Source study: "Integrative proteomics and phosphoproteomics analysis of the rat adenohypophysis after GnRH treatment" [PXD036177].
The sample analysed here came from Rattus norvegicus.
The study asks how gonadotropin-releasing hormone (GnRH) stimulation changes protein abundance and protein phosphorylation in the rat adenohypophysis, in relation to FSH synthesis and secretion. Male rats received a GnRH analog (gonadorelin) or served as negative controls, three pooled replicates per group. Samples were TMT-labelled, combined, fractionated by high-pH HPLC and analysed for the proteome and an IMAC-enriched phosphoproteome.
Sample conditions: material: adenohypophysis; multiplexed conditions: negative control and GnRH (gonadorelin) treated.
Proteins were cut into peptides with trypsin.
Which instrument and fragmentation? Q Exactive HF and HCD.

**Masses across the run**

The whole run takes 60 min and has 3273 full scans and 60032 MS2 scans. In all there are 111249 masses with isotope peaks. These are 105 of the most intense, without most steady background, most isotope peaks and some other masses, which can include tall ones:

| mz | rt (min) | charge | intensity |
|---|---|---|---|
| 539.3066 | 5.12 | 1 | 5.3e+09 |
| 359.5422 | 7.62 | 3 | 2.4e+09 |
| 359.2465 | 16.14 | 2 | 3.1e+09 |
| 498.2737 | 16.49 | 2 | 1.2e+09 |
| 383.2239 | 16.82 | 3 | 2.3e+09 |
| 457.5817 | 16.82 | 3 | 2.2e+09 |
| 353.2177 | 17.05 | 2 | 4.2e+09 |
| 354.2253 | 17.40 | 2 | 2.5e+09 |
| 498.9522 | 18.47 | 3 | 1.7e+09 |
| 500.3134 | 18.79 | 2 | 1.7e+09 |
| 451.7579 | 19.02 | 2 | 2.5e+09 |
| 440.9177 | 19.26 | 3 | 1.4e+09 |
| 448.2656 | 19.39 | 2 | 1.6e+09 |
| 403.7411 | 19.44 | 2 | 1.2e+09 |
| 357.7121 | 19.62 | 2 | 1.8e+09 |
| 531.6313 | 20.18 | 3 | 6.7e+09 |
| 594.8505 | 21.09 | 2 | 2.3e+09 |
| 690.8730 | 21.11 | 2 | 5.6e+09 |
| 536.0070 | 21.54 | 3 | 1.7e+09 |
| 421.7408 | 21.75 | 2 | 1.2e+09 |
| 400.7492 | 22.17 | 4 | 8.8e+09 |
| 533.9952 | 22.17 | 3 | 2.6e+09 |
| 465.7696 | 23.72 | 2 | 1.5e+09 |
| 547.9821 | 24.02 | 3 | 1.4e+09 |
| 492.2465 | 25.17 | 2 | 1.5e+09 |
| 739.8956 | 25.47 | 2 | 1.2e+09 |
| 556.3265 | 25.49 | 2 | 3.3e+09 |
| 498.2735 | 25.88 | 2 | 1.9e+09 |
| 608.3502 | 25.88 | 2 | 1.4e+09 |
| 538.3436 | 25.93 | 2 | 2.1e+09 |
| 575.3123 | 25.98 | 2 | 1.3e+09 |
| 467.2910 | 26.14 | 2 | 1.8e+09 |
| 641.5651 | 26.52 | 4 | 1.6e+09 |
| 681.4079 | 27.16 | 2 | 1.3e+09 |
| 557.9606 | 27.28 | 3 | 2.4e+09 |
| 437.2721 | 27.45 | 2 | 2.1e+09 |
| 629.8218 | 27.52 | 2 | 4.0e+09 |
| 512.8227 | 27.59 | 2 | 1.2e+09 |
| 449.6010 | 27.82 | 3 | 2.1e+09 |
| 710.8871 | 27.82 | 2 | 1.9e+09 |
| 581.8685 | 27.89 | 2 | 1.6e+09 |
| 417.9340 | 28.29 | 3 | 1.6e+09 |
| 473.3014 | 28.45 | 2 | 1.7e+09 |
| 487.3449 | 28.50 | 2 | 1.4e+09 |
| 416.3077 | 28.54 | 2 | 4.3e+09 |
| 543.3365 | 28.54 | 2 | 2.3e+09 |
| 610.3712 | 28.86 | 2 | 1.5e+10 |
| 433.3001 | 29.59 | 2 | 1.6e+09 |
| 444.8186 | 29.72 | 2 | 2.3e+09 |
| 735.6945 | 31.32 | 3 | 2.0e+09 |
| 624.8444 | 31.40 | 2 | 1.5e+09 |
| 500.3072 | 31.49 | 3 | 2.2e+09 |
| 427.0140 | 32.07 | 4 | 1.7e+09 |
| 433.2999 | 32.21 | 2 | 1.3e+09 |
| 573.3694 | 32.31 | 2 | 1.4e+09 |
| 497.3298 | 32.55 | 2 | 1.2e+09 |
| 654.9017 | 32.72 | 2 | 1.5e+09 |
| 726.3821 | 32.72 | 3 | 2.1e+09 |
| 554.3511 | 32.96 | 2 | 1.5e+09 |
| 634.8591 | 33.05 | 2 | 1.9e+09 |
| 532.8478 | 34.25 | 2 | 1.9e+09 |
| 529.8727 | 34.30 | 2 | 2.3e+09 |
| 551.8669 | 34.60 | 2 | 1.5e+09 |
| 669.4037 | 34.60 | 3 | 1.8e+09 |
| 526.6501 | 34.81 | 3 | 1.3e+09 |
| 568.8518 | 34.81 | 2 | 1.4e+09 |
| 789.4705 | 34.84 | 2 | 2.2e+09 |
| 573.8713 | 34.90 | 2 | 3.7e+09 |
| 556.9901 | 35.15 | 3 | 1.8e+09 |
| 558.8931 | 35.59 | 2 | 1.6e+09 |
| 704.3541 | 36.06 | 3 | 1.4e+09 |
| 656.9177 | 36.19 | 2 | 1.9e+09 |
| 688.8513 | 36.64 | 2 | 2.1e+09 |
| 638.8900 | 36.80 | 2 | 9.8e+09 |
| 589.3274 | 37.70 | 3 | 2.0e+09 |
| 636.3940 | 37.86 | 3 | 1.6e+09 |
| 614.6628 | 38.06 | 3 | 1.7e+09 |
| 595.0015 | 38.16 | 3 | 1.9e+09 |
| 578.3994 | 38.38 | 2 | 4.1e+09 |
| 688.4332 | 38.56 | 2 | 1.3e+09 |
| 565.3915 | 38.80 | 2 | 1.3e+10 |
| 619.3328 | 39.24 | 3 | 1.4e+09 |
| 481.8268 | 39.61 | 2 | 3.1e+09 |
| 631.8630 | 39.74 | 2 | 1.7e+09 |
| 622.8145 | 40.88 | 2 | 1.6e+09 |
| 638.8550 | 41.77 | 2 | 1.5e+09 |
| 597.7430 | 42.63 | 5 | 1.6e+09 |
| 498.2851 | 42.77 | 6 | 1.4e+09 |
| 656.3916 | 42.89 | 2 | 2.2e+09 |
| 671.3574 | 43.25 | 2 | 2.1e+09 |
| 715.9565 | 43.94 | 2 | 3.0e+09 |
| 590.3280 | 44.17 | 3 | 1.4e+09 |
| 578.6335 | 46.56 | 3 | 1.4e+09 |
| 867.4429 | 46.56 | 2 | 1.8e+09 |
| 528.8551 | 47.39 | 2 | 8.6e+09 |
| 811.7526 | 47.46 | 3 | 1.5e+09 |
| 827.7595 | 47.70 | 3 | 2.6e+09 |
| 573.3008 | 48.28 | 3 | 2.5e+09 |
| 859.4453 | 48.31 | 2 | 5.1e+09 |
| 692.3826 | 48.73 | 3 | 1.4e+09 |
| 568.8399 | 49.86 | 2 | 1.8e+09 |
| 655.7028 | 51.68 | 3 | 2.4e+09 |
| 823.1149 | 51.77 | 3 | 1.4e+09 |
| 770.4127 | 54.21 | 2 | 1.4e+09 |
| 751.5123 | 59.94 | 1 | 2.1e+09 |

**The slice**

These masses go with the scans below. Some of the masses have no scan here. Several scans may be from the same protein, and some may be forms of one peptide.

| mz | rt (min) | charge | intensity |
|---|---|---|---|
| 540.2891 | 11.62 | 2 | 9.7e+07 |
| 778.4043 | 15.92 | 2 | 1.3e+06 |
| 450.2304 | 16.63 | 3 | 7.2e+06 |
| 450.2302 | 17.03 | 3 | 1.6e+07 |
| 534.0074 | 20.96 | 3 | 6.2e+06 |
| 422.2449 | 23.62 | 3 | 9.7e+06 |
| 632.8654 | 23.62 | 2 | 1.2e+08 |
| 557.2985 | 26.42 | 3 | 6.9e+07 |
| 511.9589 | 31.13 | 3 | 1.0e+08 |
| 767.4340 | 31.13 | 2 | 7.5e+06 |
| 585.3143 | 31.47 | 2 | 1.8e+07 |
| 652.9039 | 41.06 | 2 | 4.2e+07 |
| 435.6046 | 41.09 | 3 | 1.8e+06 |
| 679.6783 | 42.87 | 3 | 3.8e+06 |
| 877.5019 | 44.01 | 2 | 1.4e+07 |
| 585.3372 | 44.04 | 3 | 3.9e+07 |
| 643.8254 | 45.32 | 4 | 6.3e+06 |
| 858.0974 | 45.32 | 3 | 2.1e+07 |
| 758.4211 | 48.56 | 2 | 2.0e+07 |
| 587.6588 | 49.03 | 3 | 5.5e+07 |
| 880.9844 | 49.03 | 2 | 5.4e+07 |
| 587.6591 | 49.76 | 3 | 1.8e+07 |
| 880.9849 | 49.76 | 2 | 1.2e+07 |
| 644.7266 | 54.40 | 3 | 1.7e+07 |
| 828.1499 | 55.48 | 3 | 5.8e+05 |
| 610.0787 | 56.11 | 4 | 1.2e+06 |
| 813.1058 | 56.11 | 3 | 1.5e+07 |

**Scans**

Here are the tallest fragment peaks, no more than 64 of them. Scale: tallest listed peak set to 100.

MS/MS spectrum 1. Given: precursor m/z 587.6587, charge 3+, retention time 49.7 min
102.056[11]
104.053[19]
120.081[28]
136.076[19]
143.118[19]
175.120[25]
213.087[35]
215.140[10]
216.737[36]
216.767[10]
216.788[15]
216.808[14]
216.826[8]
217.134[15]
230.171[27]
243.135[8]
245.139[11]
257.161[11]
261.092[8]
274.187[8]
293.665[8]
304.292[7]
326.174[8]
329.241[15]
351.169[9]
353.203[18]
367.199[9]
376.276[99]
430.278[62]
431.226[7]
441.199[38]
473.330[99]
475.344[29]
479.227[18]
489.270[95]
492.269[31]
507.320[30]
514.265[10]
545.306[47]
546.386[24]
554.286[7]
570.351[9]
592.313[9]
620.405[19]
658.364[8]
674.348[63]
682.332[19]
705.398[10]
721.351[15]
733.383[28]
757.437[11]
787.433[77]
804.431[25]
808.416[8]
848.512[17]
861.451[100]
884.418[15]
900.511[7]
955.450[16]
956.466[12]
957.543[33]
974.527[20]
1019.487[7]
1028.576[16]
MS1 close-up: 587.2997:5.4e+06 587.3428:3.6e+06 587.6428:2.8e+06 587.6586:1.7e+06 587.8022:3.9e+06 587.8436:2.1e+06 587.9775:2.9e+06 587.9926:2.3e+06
Best candidate: [TMT6plex]-VC[Carbamidomethyl]PFAGILEN[Deamidated]GVVR
Estimated probability: 0.99
Runners-up: none
Source protein: Beta-2-glycoprotein 1 (Apoh, P26644)
Explained peaks:
| m/z | ion |
|---|---|
| 102.056 | imm E |
| 120.081 | imm F |
| 175.120 | y1 |
| 215.140 | internal LE-CO |
| 230.171 | intact tag |
| 243.135 | internal LE |
| 257.161 | y2-NH3 |
| 274.187 | y2 |
| 329.241 | b1 |
| 430.278 | y4 |
| 489.270 | b2 |
| 545.306 | y5 |
| 674.348 | y6 |
| 787.433 | y7 |
| 804.431 | b5 |
| 861.451 | b6 |
| 900.511 | y8 |
| 957.543 | y9 |
| 974.527 | b7 |
| 1028.576 | y10 |

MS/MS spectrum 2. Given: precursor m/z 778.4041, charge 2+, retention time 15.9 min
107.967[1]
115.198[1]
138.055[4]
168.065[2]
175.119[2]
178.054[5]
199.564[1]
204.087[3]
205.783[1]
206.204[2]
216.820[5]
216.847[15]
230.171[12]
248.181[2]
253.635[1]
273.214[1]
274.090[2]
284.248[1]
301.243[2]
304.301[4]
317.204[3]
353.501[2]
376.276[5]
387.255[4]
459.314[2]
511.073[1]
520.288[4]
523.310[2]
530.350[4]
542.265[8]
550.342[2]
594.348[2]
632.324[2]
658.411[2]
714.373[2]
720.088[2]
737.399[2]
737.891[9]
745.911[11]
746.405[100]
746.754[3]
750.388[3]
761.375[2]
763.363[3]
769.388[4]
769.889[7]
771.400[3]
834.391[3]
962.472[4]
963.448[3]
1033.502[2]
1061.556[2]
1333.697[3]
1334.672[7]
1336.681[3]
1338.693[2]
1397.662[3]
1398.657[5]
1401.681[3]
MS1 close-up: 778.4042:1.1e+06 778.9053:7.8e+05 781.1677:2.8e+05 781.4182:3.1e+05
Best candidate: [TMT6plex]-SNNSMAQAM[Oxidation]K[TMT6plex]
Estimated probability: 0.90
Runners-up: none
Source protein: Charged multivesicular body protein 2A (Chmp2a, A0A8I5ZY10)
Explained peaks:
| m/z | ion |
|---|---|
| 230.171 | intact tag |
| 317.204 | b1 |
| 376.276 | y1 |
| 459.314 | y2-CH4SO |
| 523.310 | y2 |
| 530.350 | y3-CH4SO |
| 594.348 | y3 |
| 632.324 | b4 |
| 658.411 | y4-CH4SO |
| 746.405 | p-CH4SO²⁺ |
| 763.363 | b5 |
| 769.388 | p-H2O²⁺ |
| 769.889 | p-NH3²⁺ |
| 834.391 | b6 |
| 962.472 | b7 |
| 1033.502 | b8 |

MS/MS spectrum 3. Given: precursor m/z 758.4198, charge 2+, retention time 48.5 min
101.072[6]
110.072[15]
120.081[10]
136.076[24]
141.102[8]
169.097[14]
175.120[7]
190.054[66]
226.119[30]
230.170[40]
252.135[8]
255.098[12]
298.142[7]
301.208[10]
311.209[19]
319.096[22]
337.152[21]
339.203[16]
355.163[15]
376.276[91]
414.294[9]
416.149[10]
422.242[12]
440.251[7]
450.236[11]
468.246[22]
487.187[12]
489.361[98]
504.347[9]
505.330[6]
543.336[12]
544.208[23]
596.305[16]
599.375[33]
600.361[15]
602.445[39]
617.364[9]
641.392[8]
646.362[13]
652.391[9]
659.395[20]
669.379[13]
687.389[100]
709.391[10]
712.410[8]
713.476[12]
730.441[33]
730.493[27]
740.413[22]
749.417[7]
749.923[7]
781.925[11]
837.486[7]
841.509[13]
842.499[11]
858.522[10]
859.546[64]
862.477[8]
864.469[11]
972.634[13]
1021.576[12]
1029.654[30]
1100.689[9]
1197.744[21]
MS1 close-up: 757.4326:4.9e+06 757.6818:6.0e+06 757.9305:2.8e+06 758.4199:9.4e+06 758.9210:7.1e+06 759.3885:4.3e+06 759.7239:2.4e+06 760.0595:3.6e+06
Best candidate: [Acetyl]-M[Oxidation]EPAGLEQILK[TMT6plex]
Estimated probability: 0.99
Runners-up: none
Source protein: Importin 4 (Predicted), isoform CRA_b (Ipo4, A6KH24)
Explained peaks:
| m/z | ion |
|---|---|
| 101.072 | imm Q |
| 141.102 | internal PA-CO |
| 169.097 | internal PA |
| 190.054 | b1 |
| 226.119 | internal PAG |
| 230.170 | intact tag |
| 255.098 | b2-CH4SO |
| 298.142 | internal EPA |
| 319.096 | b2 |
| 339.203 | internal PAGL |
| 355.163 | internal EPAG |
| 376.276 | y1 |
| 416.149 | b3 |
| 468.246 | internal PAGLE |
| 487.187 | b4 |
| 489.361 | y2 |
| 544.208 | b5 |
| 596.305 | internal PAGLEQ |
| 599.375 | y9²⁺ |
| 602.445 | y3 |
| 713.476 | y4-NH3 |
| 749.417 | p-H2O²⁺ |
| 749.923 | p-H2O²⁺ M+1 |
| 859.546 | y5 |
| 972.634 | y6 |
| 1029.654 | y7 |
| 1100.689 | y8 |
| 1197.744 | y9 |

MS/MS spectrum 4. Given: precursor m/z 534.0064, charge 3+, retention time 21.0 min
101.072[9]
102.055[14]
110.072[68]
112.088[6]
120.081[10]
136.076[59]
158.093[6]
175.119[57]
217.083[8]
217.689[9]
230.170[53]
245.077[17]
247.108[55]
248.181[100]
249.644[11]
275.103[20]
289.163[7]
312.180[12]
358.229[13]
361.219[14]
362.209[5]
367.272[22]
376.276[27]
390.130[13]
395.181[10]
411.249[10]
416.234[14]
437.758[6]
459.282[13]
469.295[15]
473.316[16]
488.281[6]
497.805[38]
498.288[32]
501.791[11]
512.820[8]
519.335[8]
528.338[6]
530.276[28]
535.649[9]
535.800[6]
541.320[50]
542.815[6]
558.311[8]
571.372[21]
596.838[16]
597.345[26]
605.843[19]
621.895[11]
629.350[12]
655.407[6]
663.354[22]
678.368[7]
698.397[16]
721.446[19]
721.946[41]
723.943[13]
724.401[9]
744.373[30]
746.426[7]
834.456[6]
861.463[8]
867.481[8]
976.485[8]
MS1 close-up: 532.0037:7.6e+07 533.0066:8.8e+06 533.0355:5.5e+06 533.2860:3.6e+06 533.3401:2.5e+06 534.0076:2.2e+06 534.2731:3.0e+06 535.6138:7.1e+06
Best candidate: [TMT6plex]-QTPVPDK[TMT6plex]K[TMT6plex]
Estimated probability: 0.90
Runners-up: none
Source protein: Kinesin-like protein (Kif3a, A0A8I6AP89)
Explained peaks:
| m/z | ion |
|---|---|
| 101.072 | imm Q |
| 230.170 | intact tag |
| 358.229 | b1 |
| 367.272 | y2²⁺ |
| 376.276 | y1 |
| 459.282 | b2 |
| 473.316 | y4²⁺ |
| 528.338 | p-NH3³⁺ |
| 571.372 | y6²⁺ |
| 621.895 | y7²⁺ |
| 655.407 | b4 |
| 867.481 | b6 |

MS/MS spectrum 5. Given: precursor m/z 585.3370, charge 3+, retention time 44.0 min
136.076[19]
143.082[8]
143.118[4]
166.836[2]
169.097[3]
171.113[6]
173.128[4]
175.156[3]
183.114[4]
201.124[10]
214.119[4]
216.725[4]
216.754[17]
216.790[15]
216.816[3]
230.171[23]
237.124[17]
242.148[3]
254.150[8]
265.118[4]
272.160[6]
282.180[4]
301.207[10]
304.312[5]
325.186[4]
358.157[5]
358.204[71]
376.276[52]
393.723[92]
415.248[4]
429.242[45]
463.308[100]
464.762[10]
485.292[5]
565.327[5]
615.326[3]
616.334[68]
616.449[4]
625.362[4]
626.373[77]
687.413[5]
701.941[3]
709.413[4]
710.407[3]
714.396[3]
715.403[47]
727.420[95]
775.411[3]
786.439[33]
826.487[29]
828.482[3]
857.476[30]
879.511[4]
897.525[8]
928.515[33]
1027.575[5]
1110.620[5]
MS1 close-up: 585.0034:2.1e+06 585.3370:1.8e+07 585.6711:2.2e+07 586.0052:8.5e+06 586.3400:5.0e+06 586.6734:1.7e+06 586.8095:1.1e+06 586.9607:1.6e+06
Best candidate: [TMT6plex]-APSMVAAAVTYSK[TMT6plex]
Estimated probability: 0.99
Runners-up: none
Source protein: ATP synthase F(0) complex subunit g, mitochondrial (Atp5mg, Q6PDU7)
Explained peaks:
| m/z | ion |
|---|---|
| 136.076 | imm Y |
| 143.082 | internal AA |
| 143.118 | internal VA-CO |
| 171.113 | internal VA |
| 173.128 | internal VT-CO |
| 183.114 | internal VT-H2O |
| 201.124 | internal VT |
| 214.119 | internal AAA |
| 230.171 | intact tag |
| 237.124 | internal TY-CO |
| 242.148 | internal VAA |
| 254.150 | internal AVT-H2O |
| 265.118 | internal TY |
| 272.160 | internal AVT |
| 301.207 | b1 |
| 376.276 | y1 |
| 463.308 | y2 |
| 485.292 | b3 |
| 616.334 | b4 |
| 626.373 | y3 |
| 709.413 | y4-H2O |
| 715.403 | b5 |
| 727.420 | y4 |
| 786.439 | b6 |
| 826.487 | y5 |
| 857.476 | b7 |
| 879.511 | y6-H2O |
| 897.525 | y6 |
| 928.515 | b8 |
| 1027.575 | b9 |
| 1110.620 | b10-H2O |

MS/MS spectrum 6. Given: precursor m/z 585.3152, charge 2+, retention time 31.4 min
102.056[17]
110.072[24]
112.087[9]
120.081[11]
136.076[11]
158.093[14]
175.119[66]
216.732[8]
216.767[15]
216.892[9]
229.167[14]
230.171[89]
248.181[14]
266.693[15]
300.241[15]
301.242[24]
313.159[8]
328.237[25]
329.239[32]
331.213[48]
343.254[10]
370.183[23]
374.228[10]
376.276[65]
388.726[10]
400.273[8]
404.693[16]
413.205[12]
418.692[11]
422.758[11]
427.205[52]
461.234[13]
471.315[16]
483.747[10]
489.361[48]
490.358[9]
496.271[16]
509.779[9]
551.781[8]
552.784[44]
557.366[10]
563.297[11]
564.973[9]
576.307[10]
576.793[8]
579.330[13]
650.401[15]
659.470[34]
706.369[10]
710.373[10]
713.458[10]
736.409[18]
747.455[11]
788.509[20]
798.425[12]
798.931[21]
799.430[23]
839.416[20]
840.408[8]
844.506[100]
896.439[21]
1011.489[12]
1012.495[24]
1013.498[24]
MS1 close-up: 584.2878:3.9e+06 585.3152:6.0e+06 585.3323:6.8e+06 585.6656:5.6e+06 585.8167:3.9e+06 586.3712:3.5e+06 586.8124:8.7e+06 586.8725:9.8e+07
Best candidate: [TMT6plex]-TFTMEGVR
Estimated probability: 0.99
Runners-up: none
Source protein: Kinesin-like protein (Kif3a, A0A8I6AP89)
Explained peaks:
| m/z | ion |
|---|---|
| 102.056 | imm E |
| 112.087 | imm R-NH3 |
| 120.081 | imm F |
| 158.093 | y1-NH3 |
| 175.119 | y1 |
| 230.171 | intact tag |
| 331.213 | b1 |
| 576.307 | p-H2O²⁺ |
| 576.793 | p-NH3²⁺ |
| 579.330 | b3 |
| 710.373 | b4 |
| 839.416 | b5 |
| 896.439 | b6 |

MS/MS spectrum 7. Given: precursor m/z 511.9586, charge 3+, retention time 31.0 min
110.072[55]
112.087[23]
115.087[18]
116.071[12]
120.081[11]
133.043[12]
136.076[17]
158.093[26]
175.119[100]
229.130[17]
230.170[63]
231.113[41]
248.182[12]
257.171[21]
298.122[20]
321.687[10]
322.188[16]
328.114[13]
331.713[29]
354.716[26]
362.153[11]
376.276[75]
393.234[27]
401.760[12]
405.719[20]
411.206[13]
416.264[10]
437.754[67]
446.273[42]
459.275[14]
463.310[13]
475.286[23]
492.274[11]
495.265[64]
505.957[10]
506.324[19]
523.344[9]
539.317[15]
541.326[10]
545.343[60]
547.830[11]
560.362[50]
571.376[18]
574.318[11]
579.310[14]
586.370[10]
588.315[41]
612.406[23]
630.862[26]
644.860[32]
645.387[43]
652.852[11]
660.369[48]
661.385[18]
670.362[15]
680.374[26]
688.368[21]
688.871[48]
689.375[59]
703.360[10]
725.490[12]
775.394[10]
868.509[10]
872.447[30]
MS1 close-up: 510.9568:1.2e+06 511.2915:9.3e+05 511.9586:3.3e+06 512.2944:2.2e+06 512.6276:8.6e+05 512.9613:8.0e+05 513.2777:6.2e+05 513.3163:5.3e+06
Best candidate: [TMT6plex]-YLRPDDVSLAR
Estimated probability: 0.99
Runners-up: none
Source protein: Importin 4 (Predicted), isoform CRA_b (Ipo4, A6KH24)
Explained peaks:
| m/z | ion |
|---|---|
| 112.087 | imm R-NH3 |
| 136.076 | imm Y |
| 158.093 | y1-NH3 |
| 175.119 | y1 |
| 229.130 | y2-NH3 |
| 230.170 | intact tag |
| 328.114 | internal PDD |
| 331.713 | b3²⁺ |
| 393.234 | b1 |
| 437.754 | b5²⁺ |
| 446.273 | y4 |
| 495.265 | b6²⁺ |
| 505.957 | p-H2O³⁺ |
| 545.343 | y5 |
| 579.310 | b8-H2O²⁺ |
| 588.315 | b8²⁺ |
| 644.860 | b9²⁺ |
| 645.387 | b3-NH3 |
| 660.369 | y6 |
| 680.374 | b10²⁺ |
| 775.394 | y7 |
| 872.447 | y8 |

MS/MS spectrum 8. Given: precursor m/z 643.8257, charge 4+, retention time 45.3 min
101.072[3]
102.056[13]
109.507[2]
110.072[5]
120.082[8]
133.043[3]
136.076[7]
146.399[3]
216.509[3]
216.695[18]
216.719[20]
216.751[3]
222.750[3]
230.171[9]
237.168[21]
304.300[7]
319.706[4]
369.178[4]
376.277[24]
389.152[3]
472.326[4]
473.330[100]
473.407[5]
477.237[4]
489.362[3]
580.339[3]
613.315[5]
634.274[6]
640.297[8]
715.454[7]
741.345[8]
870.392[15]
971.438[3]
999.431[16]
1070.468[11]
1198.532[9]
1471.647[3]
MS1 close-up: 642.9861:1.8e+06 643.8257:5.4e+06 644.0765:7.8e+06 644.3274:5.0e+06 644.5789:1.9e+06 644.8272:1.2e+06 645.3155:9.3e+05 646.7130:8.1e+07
Best candidate: [TMT6plex]-C[Carbamidomethyl]SYTEEAQC[Carbamidomethyl]IDGTIEIPK[TMT6plex]
Estimated probability: 0.99
Runners-up: none
Source protein: Beta-2-glycoprotein 1 (Apoh, P26644)
Explained peaks:
| m/z | ion |
|---|---|
| 101.072 | imm Q |
| 102.056 | imm E |
| 133.043 | imm C(cam) |
| 136.076 | imm Y |
| 230.171 | intact tag |
| 237.168 | y2²⁺ |
| 376.277 | y1 |
| 389.152 | internal C[Carbamidomethyl]ID |
| 473.330 | y2 |
| 477.237 | b2 |
| 640.297 | b3 |
| 715.454 | y4 |
| 741.345 | b4 |
| 870.392 | b5 |
| 971.438 | a6 |
| 999.431 | b6 |
| 1070.468 | b7 |
| 1198.532 | b8 |
| 1471.647 | b10 |

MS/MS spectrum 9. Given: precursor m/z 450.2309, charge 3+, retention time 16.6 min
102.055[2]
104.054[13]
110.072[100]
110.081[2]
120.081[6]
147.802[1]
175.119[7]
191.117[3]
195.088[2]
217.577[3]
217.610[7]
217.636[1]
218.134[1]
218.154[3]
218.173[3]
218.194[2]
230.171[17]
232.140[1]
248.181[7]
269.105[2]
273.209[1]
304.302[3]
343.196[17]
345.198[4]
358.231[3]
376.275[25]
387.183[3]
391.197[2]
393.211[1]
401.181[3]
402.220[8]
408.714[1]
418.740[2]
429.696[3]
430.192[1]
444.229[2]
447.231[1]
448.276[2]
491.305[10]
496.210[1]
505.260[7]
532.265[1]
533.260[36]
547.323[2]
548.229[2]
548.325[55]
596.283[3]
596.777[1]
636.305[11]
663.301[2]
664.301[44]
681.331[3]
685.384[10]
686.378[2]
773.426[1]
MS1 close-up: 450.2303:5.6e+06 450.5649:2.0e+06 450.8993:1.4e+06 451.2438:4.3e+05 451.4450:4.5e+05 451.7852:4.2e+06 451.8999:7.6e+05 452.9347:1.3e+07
Best candidate: [TMT6plex]-N[Deamidated]GMMHGDK[TMT6plex]
Estimated probability: 0.99
Runners-up: none
Source protein: Beta-2-glycoprotein 1 (Apoh, P26644)
Explained peaks:
| m/z | ion |
|---|---|
| 104.054 | imm M |
| 110.072 | imm H |
| 195.088 | internal HG |
| 230.171 | intact tag |
| 269.105 | internal MH |
| 343.196 | y4²⁺ |
| 345.198 | b1 |
| 376.275 | y1 |
| 401.181 | b5²⁺ |
| 402.220 | b2 |
| 408.714 | y5²⁺ |
| 429.696 | b6²⁺ |
| 444.229 | p-H2O³⁺ |
| 491.305 | y2 |
| 505.260 | a3 |
| 533.260 | b3 |
| 548.325 | y3 |
| 636.305 | a4 |
| 664.301 | b4 |
| 685.384 | y4 |

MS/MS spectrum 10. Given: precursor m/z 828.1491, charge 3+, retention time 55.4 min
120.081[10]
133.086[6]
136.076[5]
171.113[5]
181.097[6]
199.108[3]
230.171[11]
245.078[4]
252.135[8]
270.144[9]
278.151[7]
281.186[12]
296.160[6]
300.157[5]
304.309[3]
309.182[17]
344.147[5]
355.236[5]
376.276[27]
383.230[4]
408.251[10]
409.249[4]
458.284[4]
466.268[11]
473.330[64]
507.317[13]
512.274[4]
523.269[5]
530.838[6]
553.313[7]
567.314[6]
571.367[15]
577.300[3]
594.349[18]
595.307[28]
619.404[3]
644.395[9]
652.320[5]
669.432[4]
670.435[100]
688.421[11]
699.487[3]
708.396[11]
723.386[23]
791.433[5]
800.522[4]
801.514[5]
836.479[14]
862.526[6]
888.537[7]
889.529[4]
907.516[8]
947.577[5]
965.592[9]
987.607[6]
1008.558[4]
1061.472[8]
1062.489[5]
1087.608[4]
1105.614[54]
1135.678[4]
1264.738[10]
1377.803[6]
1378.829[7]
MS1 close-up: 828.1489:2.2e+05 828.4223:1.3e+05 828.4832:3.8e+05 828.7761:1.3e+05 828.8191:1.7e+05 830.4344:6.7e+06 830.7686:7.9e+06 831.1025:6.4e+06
Best candidate: [TMT6plex]-VELVPPTLGEIPTAIQ[Deamidated]SMK[TMT6plex]
Estimated probability: 0.99
Runners-up: none
Source protein: ATP synthase F(0) complex subunit g, mitochondrial (Atp5mg, Q6PDU7)
Explained peaks:
| m/z | ion |
|---|---|
| 171.113 | internal LG |
| 181.097 | internal PT-H2O |
| 199.108 | internal PT |
| 230.171 | intact tag |
| 252.135 | internal PTA-H2O |
| 270.144 | internal PTA |
| 278.151 | internal PPT-H2O |
| 296.160 | internal PPT |
| 300.157 | internal LGE |
| 376.276 | y1 |
| 383.230 | internal IPTA |
| 409.249 | internal PPTL |
| 458.284 | b2 |
| 466.268 | internal PPTLG |
| 507.317 | y2 |
| 512.274 | internal PTAIQ[Deamidated] |
| 553.313 | y8²⁺ |
| 571.367 | b3 |
| 594.349 | y3 |
| 595.307 | internal PPTLGE |
| 670.435 | b4 |
| 723.386 | y4 |
| 836.479 | y5 |
| 907.516 | y6 |
| 947.577 | b7-H2O |
| 965.592 | b7 |
| 1008.558 | y7 |
| 1087.608 | y8-H2O |
| 1105.614 | y8 |
| 1135.678 | b9 |
| 1264.738 | b10 |
| 1377.803 | b11 |

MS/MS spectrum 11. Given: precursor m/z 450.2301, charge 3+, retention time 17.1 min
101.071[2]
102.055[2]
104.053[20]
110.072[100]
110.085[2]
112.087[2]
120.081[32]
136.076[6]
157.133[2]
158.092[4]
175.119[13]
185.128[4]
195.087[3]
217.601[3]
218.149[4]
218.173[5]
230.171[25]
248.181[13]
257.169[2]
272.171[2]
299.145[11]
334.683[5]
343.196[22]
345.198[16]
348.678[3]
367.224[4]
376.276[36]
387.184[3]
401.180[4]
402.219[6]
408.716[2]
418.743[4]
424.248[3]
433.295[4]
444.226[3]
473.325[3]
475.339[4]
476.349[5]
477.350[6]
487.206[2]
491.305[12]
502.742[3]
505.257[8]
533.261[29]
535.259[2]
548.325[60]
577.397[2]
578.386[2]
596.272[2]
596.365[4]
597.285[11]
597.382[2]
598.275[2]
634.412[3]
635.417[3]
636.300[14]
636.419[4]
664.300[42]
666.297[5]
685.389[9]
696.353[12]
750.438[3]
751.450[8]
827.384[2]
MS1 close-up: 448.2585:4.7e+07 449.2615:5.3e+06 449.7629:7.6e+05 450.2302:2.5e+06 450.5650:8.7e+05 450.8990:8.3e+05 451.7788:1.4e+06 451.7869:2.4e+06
Same precursor as scan 9. Shared peaks include that scan's b4, b5²⁺, y1, y2, y3, y4, y4²⁺ and y5²⁺.
Best candidate: [TMT6plex]-N[Deamidated]GMMHGDK[TMT6plex]
Estimated probability: 0.99
Runners-up: none
Source protein: Beta-2-glycoprotein 1 (Apoh, P26644)
Explained peaks:
| m/z | ion |
|---|---|
| 104.053 | imm M |
| 110.072 | imm H |
| 195.087 | internal HG |
| 230.171 | intact tag |
| 334.683 | y4-NH3²⁺ |
| 343.196 | y4²⁺ |
| 345.198 | b1 |
| 376.276 | y1 |
| 401.180 | b5²⁺ |
| 402.219 | b2 |
| 408.716 | y5²⁺ |
| 444.226 | p-H2O³⁺ |
| 487.206 | b7²⁺ |
| 491.305 | y2 |
| 502.742 | y7²⁺ |
| 533.261 | b3 |
| 548.325 | y3 |
| 664.300 | b4 |
| 685.389 | y4 |

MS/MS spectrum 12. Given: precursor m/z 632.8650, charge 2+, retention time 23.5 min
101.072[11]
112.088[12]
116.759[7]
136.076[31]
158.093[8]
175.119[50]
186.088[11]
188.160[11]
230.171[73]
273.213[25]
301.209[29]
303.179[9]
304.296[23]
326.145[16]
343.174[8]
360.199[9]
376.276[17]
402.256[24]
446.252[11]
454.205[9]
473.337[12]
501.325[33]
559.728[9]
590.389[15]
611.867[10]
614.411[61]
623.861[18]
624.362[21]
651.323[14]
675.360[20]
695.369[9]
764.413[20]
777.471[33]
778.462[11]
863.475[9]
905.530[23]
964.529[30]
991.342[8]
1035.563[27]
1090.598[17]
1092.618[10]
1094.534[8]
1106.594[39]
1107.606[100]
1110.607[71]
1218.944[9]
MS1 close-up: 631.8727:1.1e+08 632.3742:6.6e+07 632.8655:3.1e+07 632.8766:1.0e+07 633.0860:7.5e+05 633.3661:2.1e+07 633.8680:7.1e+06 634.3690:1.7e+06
Best candidate: [TMT6plex]-ATVLYQGQR
Estimated probability: 0.99
Runners-up: none
Source protein: Beta-2-glycoprotein 1 (Apoh, P26644)
Explained peaks:
| m/z | ion |
|---|---|
| 101.072 | imm Q |
| 112.088 | imm R-NH3 |
| 136.076 | imm Y |
| 158.093 | y1-NH3 |
| 175.119 | y1 |
| 186.088 | internal QG |
| 230.171 | intact tag |
| 273.213 | a1 |
| 301.209 | b1 |
| 303.179 | y2 |
| 343.174 | y3-NH3 |
| 360.199 | y3 |
| 402.256 | b2 |
| 473.337 | a3 |
| 501.325 | b3 |
| 614.411 | b4 |
| 623.861 | p-H2O²⁺ |
| 624.362 | p-NH3²⁺ |
| 651.323 | y5 |
| 764.413 | y6 |
| 777.471 | b5 |
| 863.475 | y7 |
| 905.530 | b6 |
| 964.529 | y8 |
| 1090.598 | b8 |

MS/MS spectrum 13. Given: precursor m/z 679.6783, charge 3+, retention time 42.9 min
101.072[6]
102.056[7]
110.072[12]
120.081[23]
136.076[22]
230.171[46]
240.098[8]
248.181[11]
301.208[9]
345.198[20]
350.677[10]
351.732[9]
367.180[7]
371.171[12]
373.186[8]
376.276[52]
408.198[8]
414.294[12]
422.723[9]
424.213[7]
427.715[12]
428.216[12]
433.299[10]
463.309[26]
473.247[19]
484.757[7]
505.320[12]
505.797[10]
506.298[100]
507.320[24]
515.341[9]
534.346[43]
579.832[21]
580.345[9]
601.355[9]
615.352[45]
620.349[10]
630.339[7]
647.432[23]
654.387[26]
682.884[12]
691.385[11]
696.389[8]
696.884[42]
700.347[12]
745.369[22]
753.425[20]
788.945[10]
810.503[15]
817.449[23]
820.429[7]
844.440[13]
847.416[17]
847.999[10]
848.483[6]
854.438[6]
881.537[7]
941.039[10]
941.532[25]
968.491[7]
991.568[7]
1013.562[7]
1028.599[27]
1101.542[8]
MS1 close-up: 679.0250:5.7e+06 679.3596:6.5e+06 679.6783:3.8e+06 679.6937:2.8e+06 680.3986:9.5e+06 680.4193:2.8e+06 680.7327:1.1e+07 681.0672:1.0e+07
Best candidate: [TMT6plex]-HMMAFIEQEAN[Deamidated]EK[TMT6plex]
Estimated probability: 0.95
Runners-up: none
Source protein: V-type proton ATPase subunit E 1 (Atp6v1e1, Q6PCU2)
Explained peaks:
| m/z | ion |
|---|---|
| 101.072 | imm Q |
| 102.056 | imm E |
| 110.072 | imm H |
| 120.081 | imm F |
| 230.171 | intact tag |
| 350.677 | b4²⁺ |
| 376.276 | y1 |
| 424.213 | b5²⁺ |
| 505.320 | y2 |
| 620.349 | y3 |
| 691.385 | y4 |
| 700.347 | b4 |
| 820.429 | y5 |
| 847.416 | b5 |

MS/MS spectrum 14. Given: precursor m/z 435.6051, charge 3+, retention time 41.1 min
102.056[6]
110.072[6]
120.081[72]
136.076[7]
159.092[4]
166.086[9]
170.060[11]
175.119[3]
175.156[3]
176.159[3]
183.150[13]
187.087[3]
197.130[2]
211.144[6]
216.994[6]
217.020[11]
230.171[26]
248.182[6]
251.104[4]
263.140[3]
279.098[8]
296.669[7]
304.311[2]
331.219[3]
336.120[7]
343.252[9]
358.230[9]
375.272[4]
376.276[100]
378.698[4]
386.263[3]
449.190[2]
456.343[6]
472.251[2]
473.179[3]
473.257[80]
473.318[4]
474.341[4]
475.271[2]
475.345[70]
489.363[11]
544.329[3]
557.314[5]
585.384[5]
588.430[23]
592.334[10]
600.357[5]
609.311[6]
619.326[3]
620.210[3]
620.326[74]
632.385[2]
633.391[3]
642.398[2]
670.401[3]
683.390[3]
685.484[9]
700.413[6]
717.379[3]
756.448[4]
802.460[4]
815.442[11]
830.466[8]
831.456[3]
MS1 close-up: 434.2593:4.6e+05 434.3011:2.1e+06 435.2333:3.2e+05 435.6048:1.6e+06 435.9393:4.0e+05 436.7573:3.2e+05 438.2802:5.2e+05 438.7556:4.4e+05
Best candidate: [TMT6plex]-QDFPLVK[TMT6plex]
Estimated probability: 0.98
Runners-up: none
Source protein: V-type proton ATPase subunit E 1 (Atp6v1e1, Q6PCU2)
Explained peaks:
| m/z | ion |
|---|---|
| 120.081 | imm F |
| 183.150 | internal PL-CO |
| 211.144 | internal PL |
| 230.171 | intact tag |
| 358.230 | b1 |
| 376.276 | y1 |
| 473.257 | b2 |
| 475.345 | y2 |
| 588.430 | y3 |
| 592.334 | a3 |
| 620.326 | b3 |
| 685.484 | y4 |
| 717.379 | b4 |
| 830.466 | b5 |

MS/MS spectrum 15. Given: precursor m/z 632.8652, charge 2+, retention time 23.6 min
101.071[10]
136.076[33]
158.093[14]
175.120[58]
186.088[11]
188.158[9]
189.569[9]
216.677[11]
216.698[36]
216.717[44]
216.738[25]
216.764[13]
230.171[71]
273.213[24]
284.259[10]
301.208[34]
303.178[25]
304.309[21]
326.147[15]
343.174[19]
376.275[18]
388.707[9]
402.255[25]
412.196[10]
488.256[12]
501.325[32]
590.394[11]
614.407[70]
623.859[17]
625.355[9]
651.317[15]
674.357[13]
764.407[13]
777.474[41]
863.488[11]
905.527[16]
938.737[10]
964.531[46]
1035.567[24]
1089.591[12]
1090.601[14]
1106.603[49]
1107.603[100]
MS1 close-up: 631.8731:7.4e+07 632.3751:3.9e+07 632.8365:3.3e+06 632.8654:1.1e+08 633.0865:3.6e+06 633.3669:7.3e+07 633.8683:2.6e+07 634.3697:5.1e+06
Same precursor as scan 12 and at about the same time. Recurring here: that scan's b6, b8, y1, y2, y5, y6, y7 and y8.
Best candidate: [TMT6plex]-ATVLYQGQR
Estimated probability: 0.99
Runners-up: none
Source protein: Beta-2-glycoprotein 1 (Apoh, P26644)
Explained peaks:
| m/z | ion |
|---|---|
| 101.071 | imm Q |
| 136.076 | imm Y |
| 158.093 | y1-NH3 |
| 175.120 | y1 |
| 186.088 | internal QG |
| 230.171 | intact tag |
| 273.213 | a1 |
| 301.208 | b1 |
| 303.178 | y2 |
| 343.174 | y3-NH3 |
| 402.255 | b2 |
| 488.256 | y4 |
| 501.325 | b3 |
| 614.407 | b4 |
| 623.859 | p-H2O²⁺ |
| 651.317 | y5 |
| 764.407 | y6 |
| 777.474 | b5 |
| 863.488 | y7 |
| 905.527 | b6 |
| 964.531 | y8 |
| 1090.601 | b8 |

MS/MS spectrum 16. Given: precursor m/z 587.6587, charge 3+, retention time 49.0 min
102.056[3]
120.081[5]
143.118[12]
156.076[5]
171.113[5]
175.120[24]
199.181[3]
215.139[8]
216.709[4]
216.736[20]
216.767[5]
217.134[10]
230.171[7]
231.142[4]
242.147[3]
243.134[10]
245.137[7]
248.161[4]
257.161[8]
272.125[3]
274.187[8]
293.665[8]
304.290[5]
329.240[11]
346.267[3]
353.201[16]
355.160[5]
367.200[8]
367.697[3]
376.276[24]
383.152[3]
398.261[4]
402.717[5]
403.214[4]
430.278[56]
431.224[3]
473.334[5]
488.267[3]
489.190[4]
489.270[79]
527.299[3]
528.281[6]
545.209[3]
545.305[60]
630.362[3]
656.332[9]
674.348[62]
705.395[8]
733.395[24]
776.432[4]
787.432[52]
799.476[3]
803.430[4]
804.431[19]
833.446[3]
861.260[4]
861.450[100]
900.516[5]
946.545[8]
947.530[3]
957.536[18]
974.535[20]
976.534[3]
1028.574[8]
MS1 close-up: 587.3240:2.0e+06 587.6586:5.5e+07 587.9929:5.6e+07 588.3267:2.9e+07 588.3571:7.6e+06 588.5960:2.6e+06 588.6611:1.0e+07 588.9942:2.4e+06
The same precursor as scan 1. The peaks in common include scan 1's y2, y4, y5, y6, y7, y8, y9 and y10.
Best candidate: [TMT6plex]-VC[Carbamidomethyl]PFAGILEN[Deamidated]GVVR
Estimated probability: 0.99
Runners-up: none
Source protein: Beta-2-glycoprotein 1 (Apoh, P26644)
Explained peaks:
| m/z | ion |
|---|---|
| 102.056 | imm E |
| 120.081 | imm F |
| 143.118 | internal GI-CO |
| 171.113 | internal GI |
| 175.120 | y1 |
| 215.139 | internal LE-CO |
| 230.171 | intact tag |
| 243.134 | internal LE |
| 257.161 | y2-NH3 |
| 272.125 | internal N[Deamidated]GV |
| 274.187 | y2 |
| 329.240 | b1 |
| 430.278 | y4 |
| 489.270 | b2 |
| 528.281 | y5-NH3 |
| 545.305 | y5 |
| 656.332 | y6-H2O |
| 674.348 | y6 |
| 705.395 | a4 |
| 733.395 | b4 |
| 776.432 | a5 |
| 787.432 | y7 |
| 804.431 | b5 |
| 861.450 | b6 |
| 900.516 | y8 |
| 946.545 | a7 |
| 957.536 | y9 |
| 974.535 | b7 |
| 1028.574 | y10 |

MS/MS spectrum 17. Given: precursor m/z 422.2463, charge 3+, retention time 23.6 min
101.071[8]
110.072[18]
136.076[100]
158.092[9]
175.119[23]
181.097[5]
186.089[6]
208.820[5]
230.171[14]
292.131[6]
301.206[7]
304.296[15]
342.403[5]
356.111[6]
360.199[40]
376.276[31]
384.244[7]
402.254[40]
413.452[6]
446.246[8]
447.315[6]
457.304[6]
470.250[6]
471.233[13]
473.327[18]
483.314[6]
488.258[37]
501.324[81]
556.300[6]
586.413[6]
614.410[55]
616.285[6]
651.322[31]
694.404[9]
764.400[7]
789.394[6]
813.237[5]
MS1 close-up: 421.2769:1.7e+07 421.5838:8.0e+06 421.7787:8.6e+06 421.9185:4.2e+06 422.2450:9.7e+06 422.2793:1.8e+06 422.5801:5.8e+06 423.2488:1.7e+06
Same neutral mass as scan 15, at another charge and at about the same time. The peaks in common include that scan's b1, b2, b3, b4, y1, y4, y5 and y6.
Best candidate: [TMT6plex]-ATVLYQGQR
Estimated probability: 0.99
Runners-up: none
Source protein: Beta-2-glycoprotein 1 (Apoh, P26644)
Explained peaks:
| m/z | ion |
|---|---|
| 101.071 | imm Q |
| 136.076 | imm Y |
| 158.092 | y1-NH3 |
| 175.119 | y1 |
| 186.089 | internal QG |
| 230.171 | intact tag |
| 292.131 | internal YQ |
| 301.206 | b1 |
| 360.199 | y3 |
| 384.244 | b2-H2O |
| 402.254 | b2 |
| 470.250 | y4-H2O |
| 471.233 | y4-NH3 |
| 473.327 | a3 |
| 483.314 | b3-H2O |
| 488.258 | y4 |
| 501.324 | b3 |
| 586.413 | a4 |
| 614.410 | b4 |
| 651.322 | y5 |
| 764.400 | y6 |

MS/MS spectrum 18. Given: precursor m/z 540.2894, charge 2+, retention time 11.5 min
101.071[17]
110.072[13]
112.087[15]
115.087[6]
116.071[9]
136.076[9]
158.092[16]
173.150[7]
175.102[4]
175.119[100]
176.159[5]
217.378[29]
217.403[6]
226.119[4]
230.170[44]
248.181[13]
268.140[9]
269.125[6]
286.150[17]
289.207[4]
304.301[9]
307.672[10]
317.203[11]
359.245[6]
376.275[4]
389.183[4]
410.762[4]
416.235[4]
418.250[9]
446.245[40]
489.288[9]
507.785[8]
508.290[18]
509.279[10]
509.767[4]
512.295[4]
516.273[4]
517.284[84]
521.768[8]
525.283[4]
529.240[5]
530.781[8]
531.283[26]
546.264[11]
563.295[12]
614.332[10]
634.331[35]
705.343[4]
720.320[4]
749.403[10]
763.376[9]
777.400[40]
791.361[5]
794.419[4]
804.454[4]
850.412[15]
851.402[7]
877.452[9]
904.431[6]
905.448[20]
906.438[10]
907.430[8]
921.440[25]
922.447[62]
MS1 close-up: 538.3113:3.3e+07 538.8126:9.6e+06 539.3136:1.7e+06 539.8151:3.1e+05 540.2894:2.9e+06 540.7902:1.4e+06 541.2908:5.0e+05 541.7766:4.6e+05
Best candidate: [TMT6plex]-SEAPYQR
Estimated probability: 0.99
Runners-up: none
Source protein: Importin 4 (Predicted), isoform CRA_b (Ipo4, A6KH24)
Explained peaks:
| m/z | ion |
|---|---|
| 101.071 | imm Q |
| 112.087 | imm R-NH3 |
| 136.076 | imm Y |
| 158.092 | y1-NH3 |
| 175.119 | y1 |
| 230.170 | intact tag |
| 286.150 | y2-NH3 |
| 289.207 | a1 |
| 317.203 | b1 |
| 389.183 | internal PYQ |
| 418.250 | a2 |
| 446.245 | b2 |
| 489.288 | a3 |
| 517.284 | b3 |
| 531.283 | p-H2O²⁺ |
| 546.264 | y4-NH3 |
| 563.295 | y4 |
| 614.332 | b4 |
| 634.331 | y5 |
| 749.403 | a5 |
| 763.376 | y6 |
| 777.400 | b5 |

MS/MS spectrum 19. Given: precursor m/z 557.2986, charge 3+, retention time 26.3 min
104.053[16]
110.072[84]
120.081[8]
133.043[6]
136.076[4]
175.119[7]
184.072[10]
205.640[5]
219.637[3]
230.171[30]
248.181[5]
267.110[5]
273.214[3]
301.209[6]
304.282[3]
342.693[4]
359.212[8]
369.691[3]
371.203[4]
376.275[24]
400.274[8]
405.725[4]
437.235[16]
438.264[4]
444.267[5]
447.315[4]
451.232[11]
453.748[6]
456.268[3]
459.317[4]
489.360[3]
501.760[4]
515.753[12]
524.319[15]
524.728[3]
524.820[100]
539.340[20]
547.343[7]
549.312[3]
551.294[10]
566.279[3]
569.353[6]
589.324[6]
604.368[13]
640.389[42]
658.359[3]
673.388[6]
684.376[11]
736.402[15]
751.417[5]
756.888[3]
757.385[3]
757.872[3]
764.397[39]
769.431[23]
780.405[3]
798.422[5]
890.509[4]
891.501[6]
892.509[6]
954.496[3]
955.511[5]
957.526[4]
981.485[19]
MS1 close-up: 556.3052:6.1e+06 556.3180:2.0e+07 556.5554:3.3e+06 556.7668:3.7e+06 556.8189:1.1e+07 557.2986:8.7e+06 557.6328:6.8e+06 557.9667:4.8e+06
Best candidate: [TMT6plex]-AVFGC[Carbamidomethyl]HETYK[TMT6plex]
Estimated probability: 0.99
Runners-up: none
Source protein: Beta-2-glycoprotein 1 (Apoh, P26644)
Explained peaks:
| m/z | ion |
|---|---|
| 110.072 | imm H |
| 120.081 | imm F |
| 133.043 | imm C(cam) |
| 136.076 | imm Y |
| 230.171 | intact tag |
| 267.110 | internal HE |
| 273.214 | a1 |
| 301.209 | b1 |
| 376.275 | y1 |
| 400.274 | b2 |
| 451.232 | b6²⁺ |
| 453.748 | y5²⁺ |
| 515.753 | b7²⁺ |
| 539.340 | y2 |
| 547.343 | b3 |
| 551.294 | p-H2O³⁺ |
| 566.279 | b8²⁺ |
| 604.368 | b4 |
| 640.389 | y3 |
| 736.402 | a5 |
| 751.417 | y4-H2O |
| 764.397 | b5 |
| 769.431 | y4 |

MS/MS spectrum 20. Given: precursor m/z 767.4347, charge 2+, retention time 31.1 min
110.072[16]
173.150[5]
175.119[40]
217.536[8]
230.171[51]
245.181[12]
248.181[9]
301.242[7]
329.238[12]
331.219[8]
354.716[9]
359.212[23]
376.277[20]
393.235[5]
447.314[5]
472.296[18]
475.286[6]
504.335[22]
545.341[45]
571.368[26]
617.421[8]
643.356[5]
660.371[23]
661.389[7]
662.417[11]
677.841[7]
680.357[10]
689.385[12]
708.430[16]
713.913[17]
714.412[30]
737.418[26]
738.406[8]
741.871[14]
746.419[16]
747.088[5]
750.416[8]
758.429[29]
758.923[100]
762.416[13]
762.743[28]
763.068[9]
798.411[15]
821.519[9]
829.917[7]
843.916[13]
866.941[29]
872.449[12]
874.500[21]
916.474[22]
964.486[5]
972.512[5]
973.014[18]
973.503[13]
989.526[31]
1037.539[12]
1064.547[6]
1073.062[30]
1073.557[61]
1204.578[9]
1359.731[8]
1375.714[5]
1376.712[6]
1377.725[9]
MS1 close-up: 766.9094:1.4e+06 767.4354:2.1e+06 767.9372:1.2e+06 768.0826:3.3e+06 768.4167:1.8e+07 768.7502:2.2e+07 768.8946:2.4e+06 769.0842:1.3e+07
The same neutral mass as scan 7, in a different charge state and at about the same time. The peaks in common include that scan's b1, y1, y5, y6 and y8.
Best candidate: [TMT6plex]-YLRPDDVSLAR
Estimated probability: 0.99
Runners-up: none
Source protein: Importin 4 (Predicted), isoform CRA_b (Ipo4, A6KH24)
Explained peaks:
| m/z | ion |
|---|---|
| 175.119 | y1 |
| 230.171 | intact tag |
| 393.235 | b1 |
| 545.341 | y5 |
| 660.371 | y6 |
| 662.417 | b3 |
| 758.429 | p-H2O²⁺ |
| 758.923 | p-NH3²⁺ |
| 872.449 | y8 |
| 874.500 | b5 |
| 989.526 | b6 |

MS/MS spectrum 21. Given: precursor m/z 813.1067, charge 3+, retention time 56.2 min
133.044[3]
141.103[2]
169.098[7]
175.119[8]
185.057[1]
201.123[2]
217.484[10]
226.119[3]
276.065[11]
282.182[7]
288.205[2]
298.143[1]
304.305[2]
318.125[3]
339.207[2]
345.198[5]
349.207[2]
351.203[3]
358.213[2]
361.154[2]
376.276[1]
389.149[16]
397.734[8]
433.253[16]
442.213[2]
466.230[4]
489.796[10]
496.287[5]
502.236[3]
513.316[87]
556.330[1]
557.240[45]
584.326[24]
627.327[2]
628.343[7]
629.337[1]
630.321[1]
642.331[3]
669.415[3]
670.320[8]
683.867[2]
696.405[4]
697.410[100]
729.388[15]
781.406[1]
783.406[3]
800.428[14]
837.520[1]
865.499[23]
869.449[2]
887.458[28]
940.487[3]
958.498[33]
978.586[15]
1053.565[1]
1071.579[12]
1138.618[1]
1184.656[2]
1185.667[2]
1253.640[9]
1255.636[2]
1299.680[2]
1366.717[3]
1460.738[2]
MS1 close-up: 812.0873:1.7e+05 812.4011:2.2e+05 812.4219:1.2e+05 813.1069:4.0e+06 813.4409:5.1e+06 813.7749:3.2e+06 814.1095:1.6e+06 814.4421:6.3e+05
Best candidate: [TMT6plex]-DPAALPALC[Carbamidomethyl]DLLASATDPQIR
Estimated probability: 0.99
Runners-up: none
Source protein: Importin 4 (Predicted), isoform CRA_b (Ipo4, A6KH24)
Explained peaks:
| m/z | ion |
|---|---|
| 133.044 | imm C(cam) |
| 141.103 | internal PA-CO |
| 169.098 | internal PA |
| 175.119 | y1 |
| 226.119 | internal PQ |
| 276.065 | internal C[Carbamidomethyl]D |
| 282.182 | internal ALP |
| 288.205 | y2 |
| 345.198 | b1 |
| 389.149 | internal LC[Carbamidomethyl]D |
| 442.213 | internal PALC[Carbamidomethyl] |
| 496.287 | y4-NH3 |
| 502.236 | internal LC[Carbamidomethyl]DL |
| 513.316 | y4 |
| 556.330 | a4 |
| 557.240 | internal PALC[Carbamidomethyl]D |
| 584.326 | b4 |
| 628.343 | y5 |
| 669.415 | a5 |
| 670.320 | internal PALC[Carbamidomethyl]DL |
| 697.410 | b5 |
| 729.388 | y6 |
| 783.406 | y7-NH3 |
| 800.428 | y7 |
| 865.499 | b7 |
| 869.449 | y8-H2O |
| 887.458 | y8 |
| 940.487 | y9-H2O |
| 958.498 | y9 |
| 978.586 | b8 |
| 1053.565 | y10-H2O |
| 1071.579 | y10 |
| 1138.618 | b9 |
| 1184.656 | y11 |
| 1185.667 | y11 M+1 |
| 1253.640 | b10 |
| 1299.680 | y12 |
| 1366.717 | b11 |

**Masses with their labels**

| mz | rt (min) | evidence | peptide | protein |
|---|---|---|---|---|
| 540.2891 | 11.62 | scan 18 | [TMT6plex]-SEAPYQR | Ipo4 |
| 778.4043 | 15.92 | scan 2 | [TMT6plex]-SNNSMAQAM[Oxidation]K[TMT6plex] | Chmp2a |
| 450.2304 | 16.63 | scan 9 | [TMT6plex]-N[Deamidated]GMMHGDK[TMT6plex] | Apoh |
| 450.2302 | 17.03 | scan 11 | [TMT6plex]-N[Deamidated]GMMHGDK[TMT6plex] | Apoh |
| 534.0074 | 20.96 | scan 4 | [TMT6plex]-QTPVPDK[TMT6plex]K[TMT6plex] | Kif3a |
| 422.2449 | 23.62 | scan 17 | [TMT6plex]-ATVLYQGQR | Apoh |
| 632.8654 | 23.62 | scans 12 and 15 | [TMT6plex]-ATVLYQGQR | Apoh |
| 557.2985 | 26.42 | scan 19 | [TMT6plex]-AVFGC[Carbamidomethyl]HETYK[TMT6plex] | Apoh |
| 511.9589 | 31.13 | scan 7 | [TMT6plex]-YLRPDDVSLAR | Ipo4 |
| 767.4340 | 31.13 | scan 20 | [TMT6plex]-YLRPDDVSLAR | Ipo4 |
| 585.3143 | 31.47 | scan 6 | [TMT6plex]-TFTMEGVR | Kif3a |
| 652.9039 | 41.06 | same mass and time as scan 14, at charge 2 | [TMT6plex]-QDFPLVK[TMT6plex] | Atp6v1e1 |
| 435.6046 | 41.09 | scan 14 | [TMT6plex]-QDFPLVK[TMT6plex] | Atp6v1e1 |
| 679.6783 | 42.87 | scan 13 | [TMT6plex]-HMMAFIEQEAN[Deamidated]EK[TMT6plex] | Atp6v1e1 |
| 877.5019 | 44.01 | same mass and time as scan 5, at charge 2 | [TMT6plex]-APSMVAAAVTYSK[TMT6plex] | Atp5mg |
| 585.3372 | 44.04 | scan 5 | [TMT6plex]-APSMVAAAVTYSK[TMT6plex] | Atp5mg |
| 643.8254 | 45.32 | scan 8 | [TMT6plex]-C[Carbamidomethyl]SYTEEAQC[Carbamidomethyl]IDGTIEIPK[TMT6plex] | Apoh |
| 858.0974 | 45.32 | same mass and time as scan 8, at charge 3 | [TMT6plex]-C[Carbamidomethyl]SYTEEAQC[Carbamidomethyl]IDGTIEIPK[TMT6plex] | Apoh |
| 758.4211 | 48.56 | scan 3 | [Acetyl]-M[Oxidation]EPAGLEQILK[TMT6plex] | Ipo4 |
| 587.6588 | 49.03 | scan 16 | [TMT6plex]-VC[Carbamidomethyl]PFAGILEN[Deamidated]GVVR | Apoh |
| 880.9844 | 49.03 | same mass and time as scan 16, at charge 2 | [TMT6plex]-VC[Carbamidomethyl]PFAGILEN[Deamidated]GVVR | Apoh |
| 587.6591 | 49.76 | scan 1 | [TMT6plex]-VC[Carbamidomethyl]PFAGILEN[Deamidated]GVVR | Apoh |
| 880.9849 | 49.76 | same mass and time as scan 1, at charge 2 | [TMT6plex]-VC[Carbamidomethyl]PFAGILEN[Deamidated]GVVR | Apoh |
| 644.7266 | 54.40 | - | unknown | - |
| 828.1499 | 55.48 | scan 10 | [TMT6plex]-VELVPPTLGEIPTAIQ[Deamidated]SMK[TMT6plex] | Atp5mg |
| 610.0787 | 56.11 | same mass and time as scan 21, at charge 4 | [TMT6plex]-DPAALPALC[Carbamidomethyl]DLLASATDPQIR | Ipo4 |
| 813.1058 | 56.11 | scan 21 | [TMT6plex]-DPAALPALC[Carbamidomethyl]DLLASATDPQIR | Ipo4 |

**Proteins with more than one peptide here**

- Scans 1, 8, 9, 11, 12, 15, 16, 17 and 19: 5 peptides of Beta-2-glycoprotein 1 (Apoh, P26644). These scans cover residues 35-48, 182-191, 223-231, 240-247 and 259-276 of its 297 residues.
- Scans 3, 7, 18, 20 and 21: 4 peptides of Importin 4 (Predicted), isoform CRA_b (Ipo4, A6KH24). These scans cover residues 1-11, 34-54, 190-200 and 363-369 of its 1081 residues.
- Scans 4 and 6: 2 peptides of Kinesin-like protein (Kif3a, A0A8I6AP89). These scans cover residues 107-114 and 632-639 of its 720 residues.
- Scans 5 and 10: 2 peptides of ATP synthase F(0) complex subunit g, mitochondrial (Atp5mg, Q6PDU7). These scans cover residues 12-24 and 36-54 of its 103 residues.
- Scans 13 and 14: 2 peptides of V-type proton ATPase subunit E 1 (Atp6v1e1, Q6PCU2). These scans cover residues 14-26 and 139-145 of its 226 residues.